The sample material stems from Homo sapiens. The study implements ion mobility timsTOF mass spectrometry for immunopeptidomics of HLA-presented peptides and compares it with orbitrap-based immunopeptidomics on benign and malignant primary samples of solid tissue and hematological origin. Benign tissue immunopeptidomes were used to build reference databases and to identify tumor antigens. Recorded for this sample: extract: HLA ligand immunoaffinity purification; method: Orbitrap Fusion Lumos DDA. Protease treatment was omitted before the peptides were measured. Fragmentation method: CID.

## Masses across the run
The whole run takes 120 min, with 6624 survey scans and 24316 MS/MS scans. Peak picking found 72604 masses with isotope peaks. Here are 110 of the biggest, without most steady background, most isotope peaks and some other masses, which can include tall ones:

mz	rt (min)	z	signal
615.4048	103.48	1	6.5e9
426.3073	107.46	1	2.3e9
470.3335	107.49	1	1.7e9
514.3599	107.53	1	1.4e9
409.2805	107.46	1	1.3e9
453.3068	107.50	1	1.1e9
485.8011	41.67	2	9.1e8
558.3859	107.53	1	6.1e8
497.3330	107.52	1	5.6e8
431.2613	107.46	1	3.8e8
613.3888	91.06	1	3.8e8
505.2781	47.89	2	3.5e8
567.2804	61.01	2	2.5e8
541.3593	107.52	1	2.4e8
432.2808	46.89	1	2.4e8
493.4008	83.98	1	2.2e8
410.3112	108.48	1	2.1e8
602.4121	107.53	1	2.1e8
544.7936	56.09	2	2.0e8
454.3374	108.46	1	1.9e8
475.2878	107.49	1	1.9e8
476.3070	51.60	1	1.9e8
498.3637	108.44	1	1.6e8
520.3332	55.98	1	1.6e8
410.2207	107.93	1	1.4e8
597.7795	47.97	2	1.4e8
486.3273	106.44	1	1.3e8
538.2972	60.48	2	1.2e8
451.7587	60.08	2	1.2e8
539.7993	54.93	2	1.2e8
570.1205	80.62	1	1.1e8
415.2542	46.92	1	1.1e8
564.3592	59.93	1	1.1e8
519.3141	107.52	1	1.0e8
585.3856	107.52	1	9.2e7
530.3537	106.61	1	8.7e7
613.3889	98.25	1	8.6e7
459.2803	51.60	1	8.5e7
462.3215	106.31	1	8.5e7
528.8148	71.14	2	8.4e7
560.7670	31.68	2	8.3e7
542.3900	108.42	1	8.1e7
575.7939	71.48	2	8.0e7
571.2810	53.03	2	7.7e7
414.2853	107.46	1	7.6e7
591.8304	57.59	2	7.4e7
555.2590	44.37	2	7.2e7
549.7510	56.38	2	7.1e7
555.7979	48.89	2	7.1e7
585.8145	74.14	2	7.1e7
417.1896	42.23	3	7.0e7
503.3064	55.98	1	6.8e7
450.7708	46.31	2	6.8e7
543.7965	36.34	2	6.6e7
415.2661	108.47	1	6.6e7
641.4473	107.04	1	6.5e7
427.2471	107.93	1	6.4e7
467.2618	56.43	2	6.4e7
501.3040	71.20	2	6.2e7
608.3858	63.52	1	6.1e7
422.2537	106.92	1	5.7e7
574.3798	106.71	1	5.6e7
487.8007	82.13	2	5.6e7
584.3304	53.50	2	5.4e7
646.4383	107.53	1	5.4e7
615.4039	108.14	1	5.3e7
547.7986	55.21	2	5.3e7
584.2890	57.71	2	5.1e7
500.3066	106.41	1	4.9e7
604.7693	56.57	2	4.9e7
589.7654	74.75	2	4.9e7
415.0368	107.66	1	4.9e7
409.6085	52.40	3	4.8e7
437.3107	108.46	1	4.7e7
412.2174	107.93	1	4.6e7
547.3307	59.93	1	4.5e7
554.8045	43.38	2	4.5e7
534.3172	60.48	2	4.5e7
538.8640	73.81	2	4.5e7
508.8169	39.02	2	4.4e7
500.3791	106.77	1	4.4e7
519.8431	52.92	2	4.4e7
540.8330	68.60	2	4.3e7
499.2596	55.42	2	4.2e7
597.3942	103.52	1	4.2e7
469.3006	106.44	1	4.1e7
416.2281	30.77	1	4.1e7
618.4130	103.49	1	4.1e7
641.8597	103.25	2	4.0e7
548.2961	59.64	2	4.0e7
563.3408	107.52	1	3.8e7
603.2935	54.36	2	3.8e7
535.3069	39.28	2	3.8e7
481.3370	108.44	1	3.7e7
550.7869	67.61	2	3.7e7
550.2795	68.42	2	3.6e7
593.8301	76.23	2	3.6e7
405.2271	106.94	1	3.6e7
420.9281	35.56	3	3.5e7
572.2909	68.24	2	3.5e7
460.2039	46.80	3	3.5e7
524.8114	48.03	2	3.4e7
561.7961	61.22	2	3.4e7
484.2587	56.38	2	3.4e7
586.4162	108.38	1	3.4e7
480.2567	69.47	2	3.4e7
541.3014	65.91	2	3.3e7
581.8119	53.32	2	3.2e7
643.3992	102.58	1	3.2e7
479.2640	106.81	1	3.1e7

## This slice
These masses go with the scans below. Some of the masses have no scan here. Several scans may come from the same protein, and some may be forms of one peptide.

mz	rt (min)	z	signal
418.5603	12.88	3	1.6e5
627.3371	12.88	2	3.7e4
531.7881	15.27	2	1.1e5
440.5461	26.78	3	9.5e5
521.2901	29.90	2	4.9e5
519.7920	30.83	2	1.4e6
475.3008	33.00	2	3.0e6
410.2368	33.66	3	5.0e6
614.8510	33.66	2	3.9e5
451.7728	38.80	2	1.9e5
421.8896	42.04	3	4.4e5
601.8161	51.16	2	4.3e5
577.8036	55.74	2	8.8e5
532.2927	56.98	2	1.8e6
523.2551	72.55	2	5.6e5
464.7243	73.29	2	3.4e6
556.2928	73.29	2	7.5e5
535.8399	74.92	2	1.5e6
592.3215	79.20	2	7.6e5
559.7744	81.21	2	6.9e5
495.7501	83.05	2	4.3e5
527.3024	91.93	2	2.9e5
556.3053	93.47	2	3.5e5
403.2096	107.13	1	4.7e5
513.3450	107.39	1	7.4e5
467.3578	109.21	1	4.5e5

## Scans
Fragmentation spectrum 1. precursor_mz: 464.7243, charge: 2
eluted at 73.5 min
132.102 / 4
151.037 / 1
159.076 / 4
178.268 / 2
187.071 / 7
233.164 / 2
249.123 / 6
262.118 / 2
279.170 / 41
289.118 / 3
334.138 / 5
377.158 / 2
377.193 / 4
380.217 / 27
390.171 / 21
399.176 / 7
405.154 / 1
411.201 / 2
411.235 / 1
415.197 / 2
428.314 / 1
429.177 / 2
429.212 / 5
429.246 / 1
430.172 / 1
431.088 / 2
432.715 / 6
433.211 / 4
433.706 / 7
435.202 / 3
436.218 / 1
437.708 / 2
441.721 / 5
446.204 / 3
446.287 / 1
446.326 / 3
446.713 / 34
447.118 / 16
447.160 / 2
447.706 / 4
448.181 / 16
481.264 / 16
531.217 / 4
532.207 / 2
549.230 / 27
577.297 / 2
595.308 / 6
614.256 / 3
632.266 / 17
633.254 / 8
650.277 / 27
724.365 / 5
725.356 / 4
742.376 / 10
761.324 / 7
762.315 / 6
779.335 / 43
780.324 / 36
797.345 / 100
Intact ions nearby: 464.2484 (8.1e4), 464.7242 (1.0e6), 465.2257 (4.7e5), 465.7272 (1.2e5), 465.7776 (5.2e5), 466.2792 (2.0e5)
Explained peaks: y1 = 132.102, a2 = 159.076, b2 = 187.071, TF internal = 249.123, FN internal = 262.118, y2 = 279.170, b3 = 334.138, y3 = 380.217, b4-H2O = 430.172, b4 = 448.181, y4 = 481.264, b5-H2O = 531.217, b5-NH3 = 532.207, b5 = 549.230, y5-H2O = 577.297, y5 = 595.308, b6-H2O = 632.266, b6-NH3 = 633.254, b6 = 650.277, y6-H2O = 724.365, y6-NH3 = 725.356, y6 = 742.376, b7-H2O = 779.335, b7-NH3 = 780.324, b7 = 797.345
Peptide candidates:
1) DAFNTTFI, probability 99%
Protein: Ras-related protein Rab-8B (RAB8B, Q92930) (or a close relative)

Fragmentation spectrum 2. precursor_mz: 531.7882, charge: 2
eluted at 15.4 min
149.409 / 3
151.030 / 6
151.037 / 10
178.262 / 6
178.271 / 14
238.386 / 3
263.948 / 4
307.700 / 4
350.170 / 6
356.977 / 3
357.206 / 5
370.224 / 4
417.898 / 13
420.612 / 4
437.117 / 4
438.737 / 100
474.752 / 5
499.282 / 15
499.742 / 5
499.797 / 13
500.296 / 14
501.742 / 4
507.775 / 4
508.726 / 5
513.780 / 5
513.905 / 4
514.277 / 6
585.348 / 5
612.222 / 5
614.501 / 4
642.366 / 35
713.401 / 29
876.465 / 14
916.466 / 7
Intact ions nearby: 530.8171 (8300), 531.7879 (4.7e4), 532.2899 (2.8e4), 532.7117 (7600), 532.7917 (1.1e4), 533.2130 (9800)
Explained peaks: no assignments
Peptide candidates: unassigned

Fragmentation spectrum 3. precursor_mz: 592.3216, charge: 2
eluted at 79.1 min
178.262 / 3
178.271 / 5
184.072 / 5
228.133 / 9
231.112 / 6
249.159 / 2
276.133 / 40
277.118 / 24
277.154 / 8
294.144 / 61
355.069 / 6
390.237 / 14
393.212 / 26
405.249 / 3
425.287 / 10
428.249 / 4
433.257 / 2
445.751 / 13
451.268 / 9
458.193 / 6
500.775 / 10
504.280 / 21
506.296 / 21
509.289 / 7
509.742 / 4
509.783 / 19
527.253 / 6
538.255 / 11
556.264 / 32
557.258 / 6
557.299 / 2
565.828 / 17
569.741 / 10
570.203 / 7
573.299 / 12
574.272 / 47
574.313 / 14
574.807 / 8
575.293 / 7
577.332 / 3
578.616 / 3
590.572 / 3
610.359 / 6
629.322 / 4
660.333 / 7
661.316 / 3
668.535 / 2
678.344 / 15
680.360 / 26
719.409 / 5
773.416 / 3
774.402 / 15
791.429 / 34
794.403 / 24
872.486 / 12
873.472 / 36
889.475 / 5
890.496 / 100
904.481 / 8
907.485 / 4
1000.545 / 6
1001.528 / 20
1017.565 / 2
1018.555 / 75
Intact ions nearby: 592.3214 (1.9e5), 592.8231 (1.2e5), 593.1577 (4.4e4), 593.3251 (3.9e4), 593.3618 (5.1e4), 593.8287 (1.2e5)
Explained peaks: LN internal = 228.133, a2 = 249.159, y2-H2O = 276.133, y2-NH3 = 277.118, b2 = 277.154, y2 = 294.144, b3 = 390.237, y3 = 393.212, SLVQ internal = 428.249, b4 = 504.280, y4 = 506.296, b5-H2O = 573.299, b6-H2O = 660.333, b6-NH3 = 661.316, b6 = 678.344, y6 = 680.360, b7-H2O = 773.416, b7-NH3 = 774.402, b7 = 791.429, y7 = 794.403, b8-H2O = 872.486, b8-NH3 = 873.472, y8-H2O = 889.475, b8 = 890.496, y8 = 907.485, b9-H2O = 1000.545, b9-NH3 = 1001.528, b9 = 1018.555
Peptide candidates:
1) IYLNSSLVQF, probability 99%
Protein: Phosphatidylinositol 4-phosphate 3-kinase C2 domain-containing subunit alpha (PIK3C2A, O00443)

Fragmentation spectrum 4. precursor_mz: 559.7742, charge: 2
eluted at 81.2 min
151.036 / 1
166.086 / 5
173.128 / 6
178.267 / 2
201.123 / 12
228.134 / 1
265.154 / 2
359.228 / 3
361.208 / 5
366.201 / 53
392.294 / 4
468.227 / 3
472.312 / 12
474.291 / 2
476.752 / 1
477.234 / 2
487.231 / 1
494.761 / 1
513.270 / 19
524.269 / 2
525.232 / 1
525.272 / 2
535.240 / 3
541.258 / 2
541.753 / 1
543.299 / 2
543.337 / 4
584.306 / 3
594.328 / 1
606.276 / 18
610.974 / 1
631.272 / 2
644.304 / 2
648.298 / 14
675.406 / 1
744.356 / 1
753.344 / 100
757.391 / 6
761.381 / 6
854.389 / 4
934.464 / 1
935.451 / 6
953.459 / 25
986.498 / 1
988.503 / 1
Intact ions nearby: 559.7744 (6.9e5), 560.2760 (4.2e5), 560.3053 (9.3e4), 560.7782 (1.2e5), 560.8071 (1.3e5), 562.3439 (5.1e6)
Explained peaks: y1 = 166.086, TV-CO internal = 173.128, TV internal = 201.123, y2 = 265.154, y3 = 366.201, y4 = 513.270, b4 = 535.240, y5 = 584.306, b5 = 606.276, b6 = 753.344, b7 = 854.389, b8-H2O = 935.451, b8 = 953.459
Peptide candidates:
1) LYEEAFTVF, probability 99%
Protein: Clathrin heavy chain 2 (CLTCL1, P53675)
Likely also present: AYNEGIINLL [z=2] - y3 = 359.228, y4 = 472.312, b6 = 648.298, b7 = 761.381, b9 = 988.503

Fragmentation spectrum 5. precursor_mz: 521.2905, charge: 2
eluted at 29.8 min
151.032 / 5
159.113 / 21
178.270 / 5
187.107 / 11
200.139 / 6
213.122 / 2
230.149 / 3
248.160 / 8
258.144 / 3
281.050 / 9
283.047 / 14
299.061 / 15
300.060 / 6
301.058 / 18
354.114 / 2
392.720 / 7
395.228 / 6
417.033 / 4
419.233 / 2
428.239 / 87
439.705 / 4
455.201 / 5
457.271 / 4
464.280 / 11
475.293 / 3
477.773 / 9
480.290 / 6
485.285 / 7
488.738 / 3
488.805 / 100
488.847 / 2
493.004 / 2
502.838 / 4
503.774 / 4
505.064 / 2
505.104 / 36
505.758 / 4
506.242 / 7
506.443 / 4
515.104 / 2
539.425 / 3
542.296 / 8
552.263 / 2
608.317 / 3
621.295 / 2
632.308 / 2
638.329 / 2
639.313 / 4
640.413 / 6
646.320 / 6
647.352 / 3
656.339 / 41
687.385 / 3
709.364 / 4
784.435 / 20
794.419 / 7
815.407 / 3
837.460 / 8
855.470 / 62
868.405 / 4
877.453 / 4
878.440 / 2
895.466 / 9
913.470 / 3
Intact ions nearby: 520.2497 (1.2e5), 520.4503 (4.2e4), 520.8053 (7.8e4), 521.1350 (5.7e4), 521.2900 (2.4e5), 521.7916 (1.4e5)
Explained peaks: a2 = 159.113, b2 = 187.107, AK internal = 200.139, a3 = 230.149, y2 = 248.160, b3 = 258.144, y6²⁺ = 392.720, y3 = 395.228, y7-H2O²⁺ = 419.233, y7²⁺ = 428.239, y8²⁺ = 477.773, y4 = 542.296, y5-H2O = 638.329, y5-NH3 = 639.313, b6 = 647.352, y5 = 656.339, y6 = 784.435, b7 = 794.419, y7-H2O = 837.460, y7 = 855.470, b8-H2O = 877.453, b8-NH3 = 878.440, b8 = 895.466
Peptide candidates:
1) SVAKNFFTK, probability 99%
Protein: RalBP1-associated Eps domain-containing protein 2 (REPS2, Q8NFH8)

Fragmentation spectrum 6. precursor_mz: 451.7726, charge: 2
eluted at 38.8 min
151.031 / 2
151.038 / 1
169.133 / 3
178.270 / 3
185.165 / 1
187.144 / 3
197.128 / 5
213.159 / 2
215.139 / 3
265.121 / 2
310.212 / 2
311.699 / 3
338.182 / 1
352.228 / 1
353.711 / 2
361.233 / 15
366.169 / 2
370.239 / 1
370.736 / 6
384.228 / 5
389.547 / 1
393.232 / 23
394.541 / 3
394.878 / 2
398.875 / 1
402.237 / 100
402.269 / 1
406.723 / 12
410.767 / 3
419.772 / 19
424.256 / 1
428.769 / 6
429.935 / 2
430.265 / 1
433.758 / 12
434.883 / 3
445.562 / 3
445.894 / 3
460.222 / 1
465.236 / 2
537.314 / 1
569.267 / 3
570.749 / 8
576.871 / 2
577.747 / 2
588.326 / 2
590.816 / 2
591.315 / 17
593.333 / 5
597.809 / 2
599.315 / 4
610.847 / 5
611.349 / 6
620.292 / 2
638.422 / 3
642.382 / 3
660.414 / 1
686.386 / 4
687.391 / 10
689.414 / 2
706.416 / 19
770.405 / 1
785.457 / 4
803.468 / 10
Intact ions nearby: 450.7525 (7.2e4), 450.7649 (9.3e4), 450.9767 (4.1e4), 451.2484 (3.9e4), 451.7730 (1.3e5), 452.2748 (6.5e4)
Explained peaks: a2 = 169.133, b2 = 197.128, y2 = 265.121, b3 = 310.212, y6²⁺ = 353.711, y3 = 366.169, y7-CH4SO²⁺ = 370.239, b7-H2O²⁺ = 384.228, b7²⁺ = 393.232, y7²⁺ = 402.237, prec-CH4SO²⁺ = 419.772, y4 = 465.236, y5 = 593.333, b6 = 638.422, PLKVTM[+15.9949] internal = 686.386, y6 = 706.416, b7 = 785.457, y7 = 803.468
Peptide candidates:
1) VPLKVTM[+15.9949]V, probability 99%
Protein: Phosphatidylinositol 4-phosphate 3-kinase C2 domain-containing subunit alpha (PIK3C2A, O00443)

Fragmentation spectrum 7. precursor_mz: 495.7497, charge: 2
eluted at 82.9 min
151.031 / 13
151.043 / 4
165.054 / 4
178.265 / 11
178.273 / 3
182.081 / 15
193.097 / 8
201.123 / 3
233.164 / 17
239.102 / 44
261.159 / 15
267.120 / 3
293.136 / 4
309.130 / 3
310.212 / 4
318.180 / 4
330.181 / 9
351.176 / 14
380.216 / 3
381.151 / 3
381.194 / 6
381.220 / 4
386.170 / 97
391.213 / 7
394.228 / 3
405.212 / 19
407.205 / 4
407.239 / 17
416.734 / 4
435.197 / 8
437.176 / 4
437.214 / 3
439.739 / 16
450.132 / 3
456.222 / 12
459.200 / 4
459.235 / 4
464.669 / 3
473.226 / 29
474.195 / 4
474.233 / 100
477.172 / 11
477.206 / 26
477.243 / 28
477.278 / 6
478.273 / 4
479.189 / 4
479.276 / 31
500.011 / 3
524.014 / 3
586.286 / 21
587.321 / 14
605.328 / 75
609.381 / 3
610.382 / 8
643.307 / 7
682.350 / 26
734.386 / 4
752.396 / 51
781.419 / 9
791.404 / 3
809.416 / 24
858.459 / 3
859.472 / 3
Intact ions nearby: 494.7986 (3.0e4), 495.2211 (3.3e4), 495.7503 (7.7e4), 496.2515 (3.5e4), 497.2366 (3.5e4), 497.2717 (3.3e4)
Explained peaks: y1 = 182.081, b2 = 201.123, IF-CO internal = 233.164, y2 = 239.102, IF internal = 261.159, IFG internal = 318.180, b3-H2O = 330.181, y3 = 386.170, b4 = 405.212, b5-H2O = 474.233, y5 = 586.286, b6-H2O = 587.321, b6 = 605.328, y6 = 643.307, b7-H2O = 734.386, b7 = 752.396, a8 = 781.419, b8-H2O = 791.404, b8 = 809.416
Peptide candidates:
1) VTFGSIFGY, probability 98%
Protein: Transmembrane protein 14A (TMEM14A, Q9Y6G1)

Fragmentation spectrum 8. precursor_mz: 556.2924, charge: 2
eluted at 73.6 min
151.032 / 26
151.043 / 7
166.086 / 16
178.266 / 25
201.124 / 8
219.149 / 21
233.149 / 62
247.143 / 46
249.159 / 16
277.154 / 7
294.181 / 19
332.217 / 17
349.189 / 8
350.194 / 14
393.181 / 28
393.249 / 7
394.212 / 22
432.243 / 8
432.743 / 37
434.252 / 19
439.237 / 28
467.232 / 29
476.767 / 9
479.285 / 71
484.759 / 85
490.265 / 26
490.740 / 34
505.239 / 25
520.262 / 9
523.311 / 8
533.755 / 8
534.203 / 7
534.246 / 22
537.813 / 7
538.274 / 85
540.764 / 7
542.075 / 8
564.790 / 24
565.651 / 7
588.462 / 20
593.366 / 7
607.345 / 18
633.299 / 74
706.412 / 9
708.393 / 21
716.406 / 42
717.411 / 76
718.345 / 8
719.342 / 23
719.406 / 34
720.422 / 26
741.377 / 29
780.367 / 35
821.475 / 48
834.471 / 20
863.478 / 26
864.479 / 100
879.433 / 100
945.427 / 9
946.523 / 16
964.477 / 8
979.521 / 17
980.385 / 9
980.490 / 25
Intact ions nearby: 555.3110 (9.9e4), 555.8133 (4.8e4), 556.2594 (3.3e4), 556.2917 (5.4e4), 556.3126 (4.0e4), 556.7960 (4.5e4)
Explained peaks: y2 = 233.149, y3 = 332.217, y4 = 479.285, b4 = 505.239, y5 = 607.345, b5 = 633.299, y6 = 706.412, b6 = 780.367, y7 = 834.471, b7 = 879.433, y8-H2O = 979.521, b8 = 980.490
Peptide candidates:
1) NYQVQFVTL, probability 99%
Protein: General transcription factor 3C polypeptide 4 (GTF3C4, Q9UKN8)

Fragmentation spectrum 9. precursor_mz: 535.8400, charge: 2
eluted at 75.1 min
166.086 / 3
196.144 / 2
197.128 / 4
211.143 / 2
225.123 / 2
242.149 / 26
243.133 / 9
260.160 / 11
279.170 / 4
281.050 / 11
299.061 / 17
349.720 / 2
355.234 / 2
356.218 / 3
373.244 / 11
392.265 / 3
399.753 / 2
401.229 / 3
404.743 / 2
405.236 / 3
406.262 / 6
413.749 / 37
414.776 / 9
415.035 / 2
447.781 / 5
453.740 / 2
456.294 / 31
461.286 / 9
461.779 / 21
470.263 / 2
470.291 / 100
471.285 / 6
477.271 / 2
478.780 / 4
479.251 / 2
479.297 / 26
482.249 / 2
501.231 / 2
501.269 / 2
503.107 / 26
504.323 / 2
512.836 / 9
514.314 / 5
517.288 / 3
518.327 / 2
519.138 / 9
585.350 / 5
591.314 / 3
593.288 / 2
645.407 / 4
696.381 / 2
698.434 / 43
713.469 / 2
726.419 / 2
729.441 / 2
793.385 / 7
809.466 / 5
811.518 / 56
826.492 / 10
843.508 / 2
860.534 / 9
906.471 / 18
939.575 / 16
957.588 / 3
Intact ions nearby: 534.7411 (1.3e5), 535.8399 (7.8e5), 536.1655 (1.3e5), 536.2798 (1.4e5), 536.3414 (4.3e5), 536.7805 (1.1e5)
Explained peaks: b2 = 211.143, y2-H2O = 242.149, y2-NH3 = 243.133, y2 = 260.160, b6²⁺ = 349.720, y3-H2O = 355.234, y3-NH3 = 356.218, y3 = 373.244, PFR internal = 401.229, b7²⁺ = 406.262, b8-H2O²⁺ = 461.286, b8-NH3²⁺ = 461.779, b8²⁺ = 470.291, y8²⁺ = 479.297, b4 = 514.314, b5 = 585.350, b6 = 698.434, y6 = 713.469, b7 = 811.518, y7-NH3 = 843.508, y7 = 860.534, b8 = 939.575, y8 = 957.588
Peptide candidates:
1) LPFRALLQI, probability 99%
Protein: E3 ubiquitin-protein ligase MGRN1 (MGRN1, O60291) (or a close relative)

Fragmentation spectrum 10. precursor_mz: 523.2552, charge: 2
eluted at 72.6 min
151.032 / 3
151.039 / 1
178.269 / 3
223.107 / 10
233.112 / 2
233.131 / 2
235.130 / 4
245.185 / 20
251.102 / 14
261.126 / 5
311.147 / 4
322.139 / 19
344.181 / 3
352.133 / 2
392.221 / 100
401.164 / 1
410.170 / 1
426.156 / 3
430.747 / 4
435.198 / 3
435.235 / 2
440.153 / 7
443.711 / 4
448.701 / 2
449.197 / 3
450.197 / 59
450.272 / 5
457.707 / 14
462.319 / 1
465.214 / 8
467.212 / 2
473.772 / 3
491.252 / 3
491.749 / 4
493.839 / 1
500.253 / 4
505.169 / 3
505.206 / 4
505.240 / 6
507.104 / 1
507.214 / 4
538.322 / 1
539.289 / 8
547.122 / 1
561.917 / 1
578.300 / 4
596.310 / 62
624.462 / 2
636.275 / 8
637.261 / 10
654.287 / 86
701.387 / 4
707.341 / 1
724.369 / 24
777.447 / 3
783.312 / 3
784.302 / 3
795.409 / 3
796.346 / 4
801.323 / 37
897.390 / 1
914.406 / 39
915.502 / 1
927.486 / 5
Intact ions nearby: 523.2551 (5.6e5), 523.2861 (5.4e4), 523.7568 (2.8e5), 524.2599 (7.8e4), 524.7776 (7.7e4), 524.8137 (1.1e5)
Explained peaks: a2 = 223.107, M[+15.9949]L-CO internal = 233.131, y2 = 245.185, b2 = 251.102, M[+15.9949]L internal = 261.126, b3 = 322.139, GFM[+15.9949] internal = 352.133, y3 = 392.221, b4 = 450.197, GFM[+15.9949]L internal = 465.214, prec-CH4SO²⁺ = 491.252, b5 = 507.214, y4 = 539.289, y5 = 596.310, b6-H2O = 636.275, b6-NH3 = 637.261, b6 = 654.287, y6-NH3 = 707.341, y6 = 724.369, b7-H2O = 783.312, b7-NH3 = 784.302, y7 = 795.409, b7 = 801.323, b8 = 914.406
Peptide candidates:
1) SYAQGFM[+15.9949]LL, probability 99%
Protein: 6-phosphogluconate dehydrogenase, decarboxylating (PGD, P52209)

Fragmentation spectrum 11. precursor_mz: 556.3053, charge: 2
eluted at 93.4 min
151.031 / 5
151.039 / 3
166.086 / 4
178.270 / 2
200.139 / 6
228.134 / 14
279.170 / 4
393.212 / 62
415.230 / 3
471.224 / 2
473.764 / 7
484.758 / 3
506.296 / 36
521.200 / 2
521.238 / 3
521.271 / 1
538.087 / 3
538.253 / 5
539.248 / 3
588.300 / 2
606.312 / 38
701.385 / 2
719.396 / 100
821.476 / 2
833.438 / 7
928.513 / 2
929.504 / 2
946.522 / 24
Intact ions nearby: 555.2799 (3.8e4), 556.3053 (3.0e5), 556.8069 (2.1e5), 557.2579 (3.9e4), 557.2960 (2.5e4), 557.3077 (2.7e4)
Explained peaks: y1 = 166.086, IN-CO internal = 200.139, IN internal = 228.134, y2 = 279.170, y3 = 393.212, y4 = 506.296, b5-H2O = 588.300, b5 = 606.312, b6-H2O = 701.385, b6 = 719.396, b7 = 833.438, b8-H2O = 928.513, b8-NH3 = 929.504, b8 = 946.522
Peptide candidates:
1) LYTDIINIF, probability 99%
Protein: Protein lifeguard 1 (GRINA, Q7Z429)

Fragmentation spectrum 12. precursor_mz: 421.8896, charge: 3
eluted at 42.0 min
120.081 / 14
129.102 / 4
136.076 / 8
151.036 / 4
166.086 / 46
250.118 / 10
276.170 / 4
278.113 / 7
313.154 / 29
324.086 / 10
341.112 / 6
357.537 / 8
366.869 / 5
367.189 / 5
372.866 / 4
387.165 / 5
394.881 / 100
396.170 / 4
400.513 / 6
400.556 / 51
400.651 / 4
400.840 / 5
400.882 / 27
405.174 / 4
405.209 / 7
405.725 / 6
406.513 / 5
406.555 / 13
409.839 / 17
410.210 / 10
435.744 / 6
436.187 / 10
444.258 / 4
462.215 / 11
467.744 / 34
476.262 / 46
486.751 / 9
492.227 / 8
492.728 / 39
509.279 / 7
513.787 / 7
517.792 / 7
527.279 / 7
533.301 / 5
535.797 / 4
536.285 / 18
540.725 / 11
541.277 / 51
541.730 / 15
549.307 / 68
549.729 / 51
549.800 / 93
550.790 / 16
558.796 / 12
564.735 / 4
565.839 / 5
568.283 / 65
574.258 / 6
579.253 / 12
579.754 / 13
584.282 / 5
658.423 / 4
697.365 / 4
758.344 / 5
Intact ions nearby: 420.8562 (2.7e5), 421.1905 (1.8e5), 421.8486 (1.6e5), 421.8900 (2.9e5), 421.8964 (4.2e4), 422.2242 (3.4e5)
Explained peaks: F immonium = 120.081, Y immonium = 136.076, y1 = 166.086, y2 = 313.154, prec-CH4SO³⁺ = 400.556, b7-NH3²⁺ = 467.744, y7²⁺ = 486.751, y8-CH4SO²⁺ = 536.285, b8-NH3²⁺ = 541.277, y8²⁺ = 568.283, y4 = 584.282, y5 = 697.365
Peptide candidates:
1) KYM[+15.9949]KLRDFF, probability 99%
Protein: Beta-galactosidase-1-like protein 2 (GLB1L2, Q8IW92)

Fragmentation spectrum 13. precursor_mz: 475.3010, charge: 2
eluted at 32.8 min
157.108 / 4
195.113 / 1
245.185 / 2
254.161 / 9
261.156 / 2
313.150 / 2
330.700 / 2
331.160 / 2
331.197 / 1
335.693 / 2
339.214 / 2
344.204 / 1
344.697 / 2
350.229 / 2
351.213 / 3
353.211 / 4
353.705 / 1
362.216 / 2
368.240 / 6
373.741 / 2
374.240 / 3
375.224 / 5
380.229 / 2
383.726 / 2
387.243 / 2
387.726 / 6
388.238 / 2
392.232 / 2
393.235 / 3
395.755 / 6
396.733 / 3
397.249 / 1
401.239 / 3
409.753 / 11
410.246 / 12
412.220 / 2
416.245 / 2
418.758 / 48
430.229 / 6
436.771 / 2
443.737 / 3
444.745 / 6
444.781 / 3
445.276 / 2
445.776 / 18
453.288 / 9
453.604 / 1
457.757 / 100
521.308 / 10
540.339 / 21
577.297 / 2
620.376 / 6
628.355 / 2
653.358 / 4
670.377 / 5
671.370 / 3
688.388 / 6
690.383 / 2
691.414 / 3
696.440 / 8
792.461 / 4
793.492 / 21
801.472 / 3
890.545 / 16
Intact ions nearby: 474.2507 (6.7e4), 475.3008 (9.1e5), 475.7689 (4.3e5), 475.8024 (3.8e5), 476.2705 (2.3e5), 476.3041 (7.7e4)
Explained peaks: y2 = 245.185, b2 = 254.161, b6-H2O²⁺ = 344.204, b6-NH3²⁺ = 344.697, PRP internal = 351.213, b6²⁺ = 353.211, b3-NH3 = 393.235, y7²⁺ = 397.249, b7-NH3²⁺ = 401.239, b7²⁺ = 409.753, y5 = 540.339, b6-NH3 = 688.388, y6 = 696.440, y7 = 793.492, b7-NH3 = 801.472
Peptide candidates:
1) RPRPPTLL, probability 99%
Protein: Eukaryotic translation initiation factor 3 subunit B (EIF3B, P55884)
Likely also present: GTTAVFINK [z=2] - y2 = 261.156, b4 = 331.160, y3 = 374.240, b5 = 430.229, y4 = 521.308, b6 = 577.297, y5 = 620.376, b7 = 690.383, y6 = 691.414, y7 = 792.461

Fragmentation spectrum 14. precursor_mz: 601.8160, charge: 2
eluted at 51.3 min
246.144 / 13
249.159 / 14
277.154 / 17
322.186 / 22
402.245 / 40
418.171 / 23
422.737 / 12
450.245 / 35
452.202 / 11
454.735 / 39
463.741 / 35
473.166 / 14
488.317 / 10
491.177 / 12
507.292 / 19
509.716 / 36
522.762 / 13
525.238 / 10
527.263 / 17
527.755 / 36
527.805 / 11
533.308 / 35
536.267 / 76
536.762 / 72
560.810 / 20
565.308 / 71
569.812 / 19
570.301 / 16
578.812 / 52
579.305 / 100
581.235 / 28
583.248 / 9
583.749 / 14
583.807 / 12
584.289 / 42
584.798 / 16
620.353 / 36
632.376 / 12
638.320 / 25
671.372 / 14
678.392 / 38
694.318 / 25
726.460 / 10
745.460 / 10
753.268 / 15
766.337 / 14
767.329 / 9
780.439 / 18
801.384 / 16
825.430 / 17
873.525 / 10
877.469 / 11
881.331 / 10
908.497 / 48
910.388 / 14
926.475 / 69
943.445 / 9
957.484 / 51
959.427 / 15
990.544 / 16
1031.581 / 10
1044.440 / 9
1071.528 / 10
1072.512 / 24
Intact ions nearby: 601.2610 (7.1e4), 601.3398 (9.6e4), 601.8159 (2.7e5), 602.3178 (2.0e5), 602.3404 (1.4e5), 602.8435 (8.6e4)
Explained peaks: y2 = 246.144, a2 = 249.159, b2 = 277.154, y3 = 402.245, y7-H2O²⁺ = 454.735, y7²⁺ = 463.741, b4 = 525.238, b8-H2O²⁺ = 527.263, b8-NH3²⁺ = 527.755, b8²⁺ = 536.267, y8-NH3²⁺ = 536.762, y4 = 565.308, prec-CH4SO²⁺ = 569.812, b5 = 638.320, y5 = 678.392, b6 = 801.384, y6 = 825.430, y7 = 926.475, b7 = 957.484, b8 = 1071.528, y8-NH3 = 1072.512
Peptide candidates:
1) IYTM[+15.9949]IYRNL, probability 99%
Protein: E3 ubiquitin-protein ligase Mdm2 (MDM2, Q00987)

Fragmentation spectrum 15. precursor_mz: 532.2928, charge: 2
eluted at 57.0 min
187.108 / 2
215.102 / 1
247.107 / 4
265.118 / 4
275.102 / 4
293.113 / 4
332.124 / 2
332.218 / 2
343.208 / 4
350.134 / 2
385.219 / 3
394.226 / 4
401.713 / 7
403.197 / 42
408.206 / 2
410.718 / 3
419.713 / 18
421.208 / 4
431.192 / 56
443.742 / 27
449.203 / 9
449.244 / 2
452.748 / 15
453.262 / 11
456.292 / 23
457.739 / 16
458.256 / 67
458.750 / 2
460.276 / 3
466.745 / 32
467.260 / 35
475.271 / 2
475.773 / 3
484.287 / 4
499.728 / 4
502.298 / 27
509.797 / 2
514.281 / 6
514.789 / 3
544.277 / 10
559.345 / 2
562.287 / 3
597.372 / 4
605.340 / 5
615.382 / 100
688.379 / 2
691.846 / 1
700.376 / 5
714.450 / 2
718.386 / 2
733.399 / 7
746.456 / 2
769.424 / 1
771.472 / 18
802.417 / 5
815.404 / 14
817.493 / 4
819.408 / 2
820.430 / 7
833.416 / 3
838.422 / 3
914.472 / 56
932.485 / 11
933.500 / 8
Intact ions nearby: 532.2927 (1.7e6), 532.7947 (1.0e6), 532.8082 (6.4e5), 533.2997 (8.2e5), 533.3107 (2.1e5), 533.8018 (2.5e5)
Explained peaks: DV-CO internal = 187.108, DV internal = 215.102, a2 = 265.118, b2-H2O = 275.102, b2 = 293.113, b3-H2O = 332.124, b3 = 350.134, IRD internal = 385.219, b7-H2O²⁺ = 408.206, a4 = 421.208, b4-H2O = 431.192, b4 = 449.203, b8-H2O²⁺ = 457.739, b8²⁺ = 466.745, y4-H2O = 484.287, y4 = 502.298, b5-H2O = 544.277, b5 = 562.287, y5-H2O = 597.372, y5 = 615.382, b6-H2O = 700.376, y6 = 714.450, b6 = 718.386, y7 = 771.472, b7-H2O = 815.404, b7 = 833.416, b8-H2O = 914.472, b8 = 932.485
Peptide candidates:
1) EYGVIRDVL, probability 99%
Protein: GDH/6PGL endoplasmic bifunctional protein (H6PD, O95479)

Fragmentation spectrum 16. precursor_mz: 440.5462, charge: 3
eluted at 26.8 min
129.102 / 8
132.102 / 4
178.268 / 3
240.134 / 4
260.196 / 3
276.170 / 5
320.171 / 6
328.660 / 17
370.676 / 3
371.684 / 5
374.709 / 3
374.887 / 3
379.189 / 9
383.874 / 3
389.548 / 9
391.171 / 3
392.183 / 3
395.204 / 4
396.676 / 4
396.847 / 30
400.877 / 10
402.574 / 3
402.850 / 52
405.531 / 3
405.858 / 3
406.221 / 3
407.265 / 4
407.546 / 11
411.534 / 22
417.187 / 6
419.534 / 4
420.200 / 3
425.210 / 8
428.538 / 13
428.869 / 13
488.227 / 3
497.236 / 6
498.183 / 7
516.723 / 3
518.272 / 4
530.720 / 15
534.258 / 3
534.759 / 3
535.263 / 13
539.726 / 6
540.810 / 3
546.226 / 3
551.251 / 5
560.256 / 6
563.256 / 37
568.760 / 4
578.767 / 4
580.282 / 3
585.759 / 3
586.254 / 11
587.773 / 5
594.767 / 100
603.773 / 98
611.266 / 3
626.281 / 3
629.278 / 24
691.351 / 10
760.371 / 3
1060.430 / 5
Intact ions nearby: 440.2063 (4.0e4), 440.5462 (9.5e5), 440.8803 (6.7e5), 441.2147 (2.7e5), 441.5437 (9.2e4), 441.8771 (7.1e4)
Explained peaks: no assignments
Peptide candidates: no confident match

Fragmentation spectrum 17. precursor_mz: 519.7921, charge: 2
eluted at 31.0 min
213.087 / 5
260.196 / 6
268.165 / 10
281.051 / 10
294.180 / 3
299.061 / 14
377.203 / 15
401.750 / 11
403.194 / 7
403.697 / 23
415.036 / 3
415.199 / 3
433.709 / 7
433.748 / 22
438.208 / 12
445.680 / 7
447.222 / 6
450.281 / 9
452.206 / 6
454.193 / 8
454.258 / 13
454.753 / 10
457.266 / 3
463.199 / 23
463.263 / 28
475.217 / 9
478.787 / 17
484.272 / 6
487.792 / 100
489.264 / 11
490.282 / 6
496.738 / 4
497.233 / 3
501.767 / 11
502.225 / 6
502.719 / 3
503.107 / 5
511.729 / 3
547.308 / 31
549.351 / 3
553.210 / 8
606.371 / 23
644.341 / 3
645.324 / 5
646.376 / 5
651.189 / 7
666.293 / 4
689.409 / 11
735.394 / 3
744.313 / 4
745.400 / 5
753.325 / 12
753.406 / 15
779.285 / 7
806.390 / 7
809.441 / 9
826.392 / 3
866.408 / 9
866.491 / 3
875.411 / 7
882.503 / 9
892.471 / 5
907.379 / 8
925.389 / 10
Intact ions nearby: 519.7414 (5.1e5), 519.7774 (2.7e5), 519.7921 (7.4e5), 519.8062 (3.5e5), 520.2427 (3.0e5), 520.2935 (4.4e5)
Explained peaks: b3-H2O = 268.165, y2 = 294.180, y6²⁺ = 377.203, y7-CH4SO²⁺ = 401.750, b4-H2O = 415.199, y7²⁺ = 433.748, y3 = 450.281, y8²⁺ = 484.272, prec-CH4SO²⁺ = 487.792, y4 = 549.351, y5 = 606.371, y6-CH4SO = 689.409, b7 = 745.400, y6 = 753.406, y7 = 866.491, b8 = 892.471
Peptide candidates:
1) ATIM[+15.9949]GVRFK, probability 99%
Protein: Transmembrane protein 14A (TMEM14A, Q9Y6G1)
Likely also present: QTYVGITEK [z=2] - y4 = 490.282, y5 = 547.308, y6 = 646.376, y7 = 809.441

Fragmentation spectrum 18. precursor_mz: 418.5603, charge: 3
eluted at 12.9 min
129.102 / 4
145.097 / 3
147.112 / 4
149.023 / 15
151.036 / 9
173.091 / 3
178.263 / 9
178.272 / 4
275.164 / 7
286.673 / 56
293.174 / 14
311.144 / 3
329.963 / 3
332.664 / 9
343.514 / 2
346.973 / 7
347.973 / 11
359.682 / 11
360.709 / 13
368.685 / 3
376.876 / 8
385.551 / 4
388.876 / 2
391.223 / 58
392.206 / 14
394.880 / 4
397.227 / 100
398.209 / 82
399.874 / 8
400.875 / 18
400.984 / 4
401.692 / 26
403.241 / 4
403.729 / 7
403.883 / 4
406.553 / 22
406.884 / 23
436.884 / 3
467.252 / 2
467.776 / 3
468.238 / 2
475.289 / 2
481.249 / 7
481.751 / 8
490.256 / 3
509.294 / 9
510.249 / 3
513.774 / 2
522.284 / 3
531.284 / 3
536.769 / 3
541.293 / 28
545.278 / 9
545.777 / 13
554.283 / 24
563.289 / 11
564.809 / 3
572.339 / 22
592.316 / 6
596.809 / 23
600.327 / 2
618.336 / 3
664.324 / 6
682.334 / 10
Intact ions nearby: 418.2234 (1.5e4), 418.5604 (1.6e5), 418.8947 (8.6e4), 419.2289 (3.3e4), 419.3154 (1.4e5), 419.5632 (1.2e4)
Explained peaks: y1-H2O = 129.102, a2 = 145.097, y1 = 147.112, b2 = 173.091, y5²⁺ = 286.673, b6-H2O²⁺ = 332.664, y10³⁺ = 394.880, prec-CH4SO³⁺ = 397.227, y7²⁺ = 403.729, y8²⁺ = 467.776, y4 = 475.289, b9-H2O²⁺ = 481.249, b9-H2O²⁺ iso1 = 481.751, b9²⁺ = 490.256, y9-CH4SO²⁺ = 509.294, M[+15.9949]KPH internal = 510.249, y9²⁺ = 541.293, b5 = 545.278, b10²⁺ = 554.283, y5 = 572.339, b6-CH4SO = 618.336, b6-H2O = 664.324, b6 = 682.334
Peptide candidates:
1) ATM[+15.9949]KPHPTVQK, probability 99%
Protein: RalBP1-associated Eps domain-containing protein 2 (REPS2, Q8NFH8)

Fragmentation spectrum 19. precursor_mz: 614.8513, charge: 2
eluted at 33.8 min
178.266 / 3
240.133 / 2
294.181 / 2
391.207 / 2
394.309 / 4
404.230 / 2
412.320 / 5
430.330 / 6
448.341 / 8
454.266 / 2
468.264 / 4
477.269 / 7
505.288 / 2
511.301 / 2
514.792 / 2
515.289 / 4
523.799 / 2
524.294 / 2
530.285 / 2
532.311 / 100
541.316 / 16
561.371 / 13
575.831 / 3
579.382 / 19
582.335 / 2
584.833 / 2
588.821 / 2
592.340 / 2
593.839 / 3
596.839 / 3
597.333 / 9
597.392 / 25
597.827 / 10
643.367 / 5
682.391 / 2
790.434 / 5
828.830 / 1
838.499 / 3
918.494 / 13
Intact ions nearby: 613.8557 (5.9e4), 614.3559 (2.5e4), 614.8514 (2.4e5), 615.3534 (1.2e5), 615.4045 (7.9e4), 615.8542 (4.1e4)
Explained peaks: y2 = 294.181, b3 = 391.207, b6²⁺ = 404.230, b7²⁺ = 468.264, b8-NH3²⁺ = 523.799, b4-NH3 = 530.285, b8²⁺ = 532.311, b5-NH3 = 643.367, y5 = 682.391, b6-NH3 = 790.434, y6 = 838.499, b7-NH3 = 918.494
Peptide candidates:
1) AYRRIFQKF, probability 99%
Protein: Unconventional myosin-Ie (MYO1E, Q12965)

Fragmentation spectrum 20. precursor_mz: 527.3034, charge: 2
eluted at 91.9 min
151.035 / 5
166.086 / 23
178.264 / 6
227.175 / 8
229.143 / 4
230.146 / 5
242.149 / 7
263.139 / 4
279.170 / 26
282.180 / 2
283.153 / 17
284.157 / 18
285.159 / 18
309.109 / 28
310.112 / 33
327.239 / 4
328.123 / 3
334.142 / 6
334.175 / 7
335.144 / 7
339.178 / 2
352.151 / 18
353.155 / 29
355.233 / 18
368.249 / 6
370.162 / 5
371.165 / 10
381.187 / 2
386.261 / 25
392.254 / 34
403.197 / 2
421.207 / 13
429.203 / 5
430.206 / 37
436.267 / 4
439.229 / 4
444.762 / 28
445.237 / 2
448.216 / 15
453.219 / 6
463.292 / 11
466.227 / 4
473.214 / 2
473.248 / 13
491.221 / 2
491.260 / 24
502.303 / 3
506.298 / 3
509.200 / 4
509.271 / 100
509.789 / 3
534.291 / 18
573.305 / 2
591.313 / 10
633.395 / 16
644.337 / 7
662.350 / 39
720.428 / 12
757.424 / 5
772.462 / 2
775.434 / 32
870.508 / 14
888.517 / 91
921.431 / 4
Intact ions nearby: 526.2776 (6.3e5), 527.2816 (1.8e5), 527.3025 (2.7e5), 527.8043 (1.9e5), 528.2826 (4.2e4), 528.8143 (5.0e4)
Explained peaks: y1 = 166.086, LL internal = 227.175, LGA internal = 242.149, b2 = 263.139, y2 = 279.170, b3 = 334.175, LGAL internal = 355.233, y3 = 392.254, b4-H2O = 403.197, b4 = 421.207, y4 = 463.292, a5 = 506.298, b5 = 534.291, b6-H2O = 573.305, b6 = 591.313, y6 = 633.395, b7-H2O = 644.337, b7 = 662.350, y7 = 720.428, b8-H2O = 757.424, b8 = 775.434, b9-H2O = 870.508, b9 = 888.517
Peptide candidates:
1) VYASLGALLF, probability 99%
Protein: Protein lifeguard 1 (GRINA, Q7Z429)

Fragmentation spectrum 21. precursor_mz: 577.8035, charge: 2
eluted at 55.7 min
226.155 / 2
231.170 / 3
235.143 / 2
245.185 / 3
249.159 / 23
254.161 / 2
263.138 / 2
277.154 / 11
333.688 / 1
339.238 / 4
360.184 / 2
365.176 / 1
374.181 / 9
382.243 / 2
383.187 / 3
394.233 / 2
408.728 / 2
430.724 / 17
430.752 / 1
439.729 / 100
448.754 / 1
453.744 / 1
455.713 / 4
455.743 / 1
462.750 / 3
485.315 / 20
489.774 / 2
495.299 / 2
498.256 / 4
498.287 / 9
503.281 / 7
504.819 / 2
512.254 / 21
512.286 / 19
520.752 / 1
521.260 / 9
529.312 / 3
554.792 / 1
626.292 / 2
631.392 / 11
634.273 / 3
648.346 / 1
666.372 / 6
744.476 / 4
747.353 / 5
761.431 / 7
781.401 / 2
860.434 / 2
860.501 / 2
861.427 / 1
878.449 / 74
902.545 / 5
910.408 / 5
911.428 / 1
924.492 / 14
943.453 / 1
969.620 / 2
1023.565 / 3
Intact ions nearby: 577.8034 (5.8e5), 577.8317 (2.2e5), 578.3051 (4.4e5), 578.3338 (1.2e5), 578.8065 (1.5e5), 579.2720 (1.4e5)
Explained peaks: y2 = 245.185, a2 = 249.159, b2 = 277.154, y5²⁺ = 333.688, y3 = 382.243, y7-H2O²⁺ = 430.724, y7²⁺ = 439.729, b7²⁺ = 455.713, b8²⁺ = 512.254, y8²⁺ = 521.260, y4 = 529.312, b5 = 626.292, PDHFH internal = 634.273, y5 = 666.372, PDHFHL internal = 747.353, y6 = 781.401, y7-H2O = 860.434, y7 = 878.449
Peptide candidates:
1) LYPDHFHLL, probability 99%
Protein: Serine/threonine-protein phosphatase 5 (PPP5C, P53041)
Likely also present: LYSRQLYVL [z=2] - y2 = 231.170, y3 = 394.233, b5 = 648.346, b6 = 761.431, b7 = 924.492, b8 = 1023.565

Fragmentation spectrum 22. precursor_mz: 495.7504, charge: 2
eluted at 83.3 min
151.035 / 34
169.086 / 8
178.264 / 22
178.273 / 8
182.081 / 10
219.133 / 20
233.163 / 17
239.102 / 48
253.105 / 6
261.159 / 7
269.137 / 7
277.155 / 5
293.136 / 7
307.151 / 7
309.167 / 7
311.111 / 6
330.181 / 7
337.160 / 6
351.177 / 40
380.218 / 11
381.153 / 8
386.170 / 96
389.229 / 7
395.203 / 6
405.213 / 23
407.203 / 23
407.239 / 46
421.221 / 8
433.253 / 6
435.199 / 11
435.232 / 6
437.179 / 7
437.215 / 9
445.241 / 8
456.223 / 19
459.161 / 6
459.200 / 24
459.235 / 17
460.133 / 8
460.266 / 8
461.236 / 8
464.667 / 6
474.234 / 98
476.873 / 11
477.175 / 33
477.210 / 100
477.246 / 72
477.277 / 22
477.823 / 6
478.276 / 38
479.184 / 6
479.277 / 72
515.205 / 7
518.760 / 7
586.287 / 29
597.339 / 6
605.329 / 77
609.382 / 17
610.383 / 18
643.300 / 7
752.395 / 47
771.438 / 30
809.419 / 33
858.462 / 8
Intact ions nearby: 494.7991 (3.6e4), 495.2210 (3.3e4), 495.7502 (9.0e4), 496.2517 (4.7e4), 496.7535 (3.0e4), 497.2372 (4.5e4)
The same precursor as scan 7 and at about the same time. Shared peaks include that scan's b4, b6, b7, b8, y1, y2, y3 and y5.
Explained peaks: y1 = 182.081, y2 = 239.102, b3-H2O = 330.181, y3 = 386.170, b4 = 405.213, b5-H2O = 474.234, y5 = 586.287, b6 = 605.329, b7 = 752.395, b8 = 809.419
Peptide candidates:
1) VTFGSIFGY, probability 65%
2) AGYLSLFGY, probability 30%
Protein: Transmembrane protein 14A (TMEM14A, Q9Y6G1), if the peptide is right

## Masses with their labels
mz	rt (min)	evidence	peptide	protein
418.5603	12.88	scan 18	ATM[+15.9949]KPHPTVQK	REPS2
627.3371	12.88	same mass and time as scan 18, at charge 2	ATM[+15.9949]KPHPTVQK	REPS2
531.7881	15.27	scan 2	no label	-
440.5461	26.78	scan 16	no label	-
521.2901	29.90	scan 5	SVAKNFFTK	REPS2
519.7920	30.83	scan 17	ATIM[+15.9949]GVRFK	TMEM14A
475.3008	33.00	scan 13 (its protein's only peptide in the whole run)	RPRPPTLL	EIF3B (rests on one peptide)
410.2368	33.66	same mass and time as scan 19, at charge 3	AYRRIFQKF	MYO1E
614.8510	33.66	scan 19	AYRRIFQKF	MYO1E
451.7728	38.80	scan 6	VPLKVTM[+15.9949]V	PIK3C2A
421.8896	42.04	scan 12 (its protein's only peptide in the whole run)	KYM[+15.9949]KLRDFF	GLB1L2 (rests on one peptide)
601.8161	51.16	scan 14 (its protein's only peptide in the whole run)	IYTM[+15.9949]IYRNL	MDM2 (rests on one peptide)
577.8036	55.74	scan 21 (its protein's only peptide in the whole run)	LYPDHFHLL	PPP5C (rests on one peptide)
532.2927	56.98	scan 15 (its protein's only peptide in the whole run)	EYGVIRDVL	H6PD (rests on one peptide)
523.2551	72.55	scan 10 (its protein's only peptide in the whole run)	SYAQGFM[+15.9949]LL	PGD (rests on one peptide)
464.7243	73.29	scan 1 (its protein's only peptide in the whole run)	DAFNTTFI	RAB8B (or a close relative) (rests on one peptide)
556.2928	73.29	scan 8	NYQVQFVTL	GTF3C4
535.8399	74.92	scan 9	LPFRALLQI	MGRN1 (or a close relative)
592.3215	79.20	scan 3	IYLNSSLVQF	PIK3C2A
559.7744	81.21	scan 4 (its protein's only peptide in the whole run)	LYEEAFTVF	CLTCL1 (rests on one peptide)
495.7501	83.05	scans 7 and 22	VTFGSIFGY	TMEM14A
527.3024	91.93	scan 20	VYASLGALLF	GRINA
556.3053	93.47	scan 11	LYTDIINIF	GRINA
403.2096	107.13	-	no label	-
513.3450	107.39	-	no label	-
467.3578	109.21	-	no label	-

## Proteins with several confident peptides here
- Scans 3 and 6: 2 peptides of Phosphatidylinositol 4-phosphate 3-kinase C2 domain-containing subunit alpha (PIK3C2A, O00443). These scans cover residues 986-995 and 1117-1124 of its 1686 residues.
- Scans 5 and 18: 2 peptides of RalBP1-associated Eps domain-containing protein 2 (REPS2, Q8NFH8). These scans cover residues 304-312 and 593-603 of its 660 residues.
- Scans 7 and 17: 2 peptides of Transmembrane protein 14A (TMEM14A, Q9Y6G1). These scans cover residues 12-20 and 64-72 of its 99 residues. Scan 22 may belong here too.
- Scans 11 and 20: 2 peptides of Protein lifeguard 1 (GRINA, Q7Z429). These scans cover residues 311-320 and 351-359 of its 371 residues.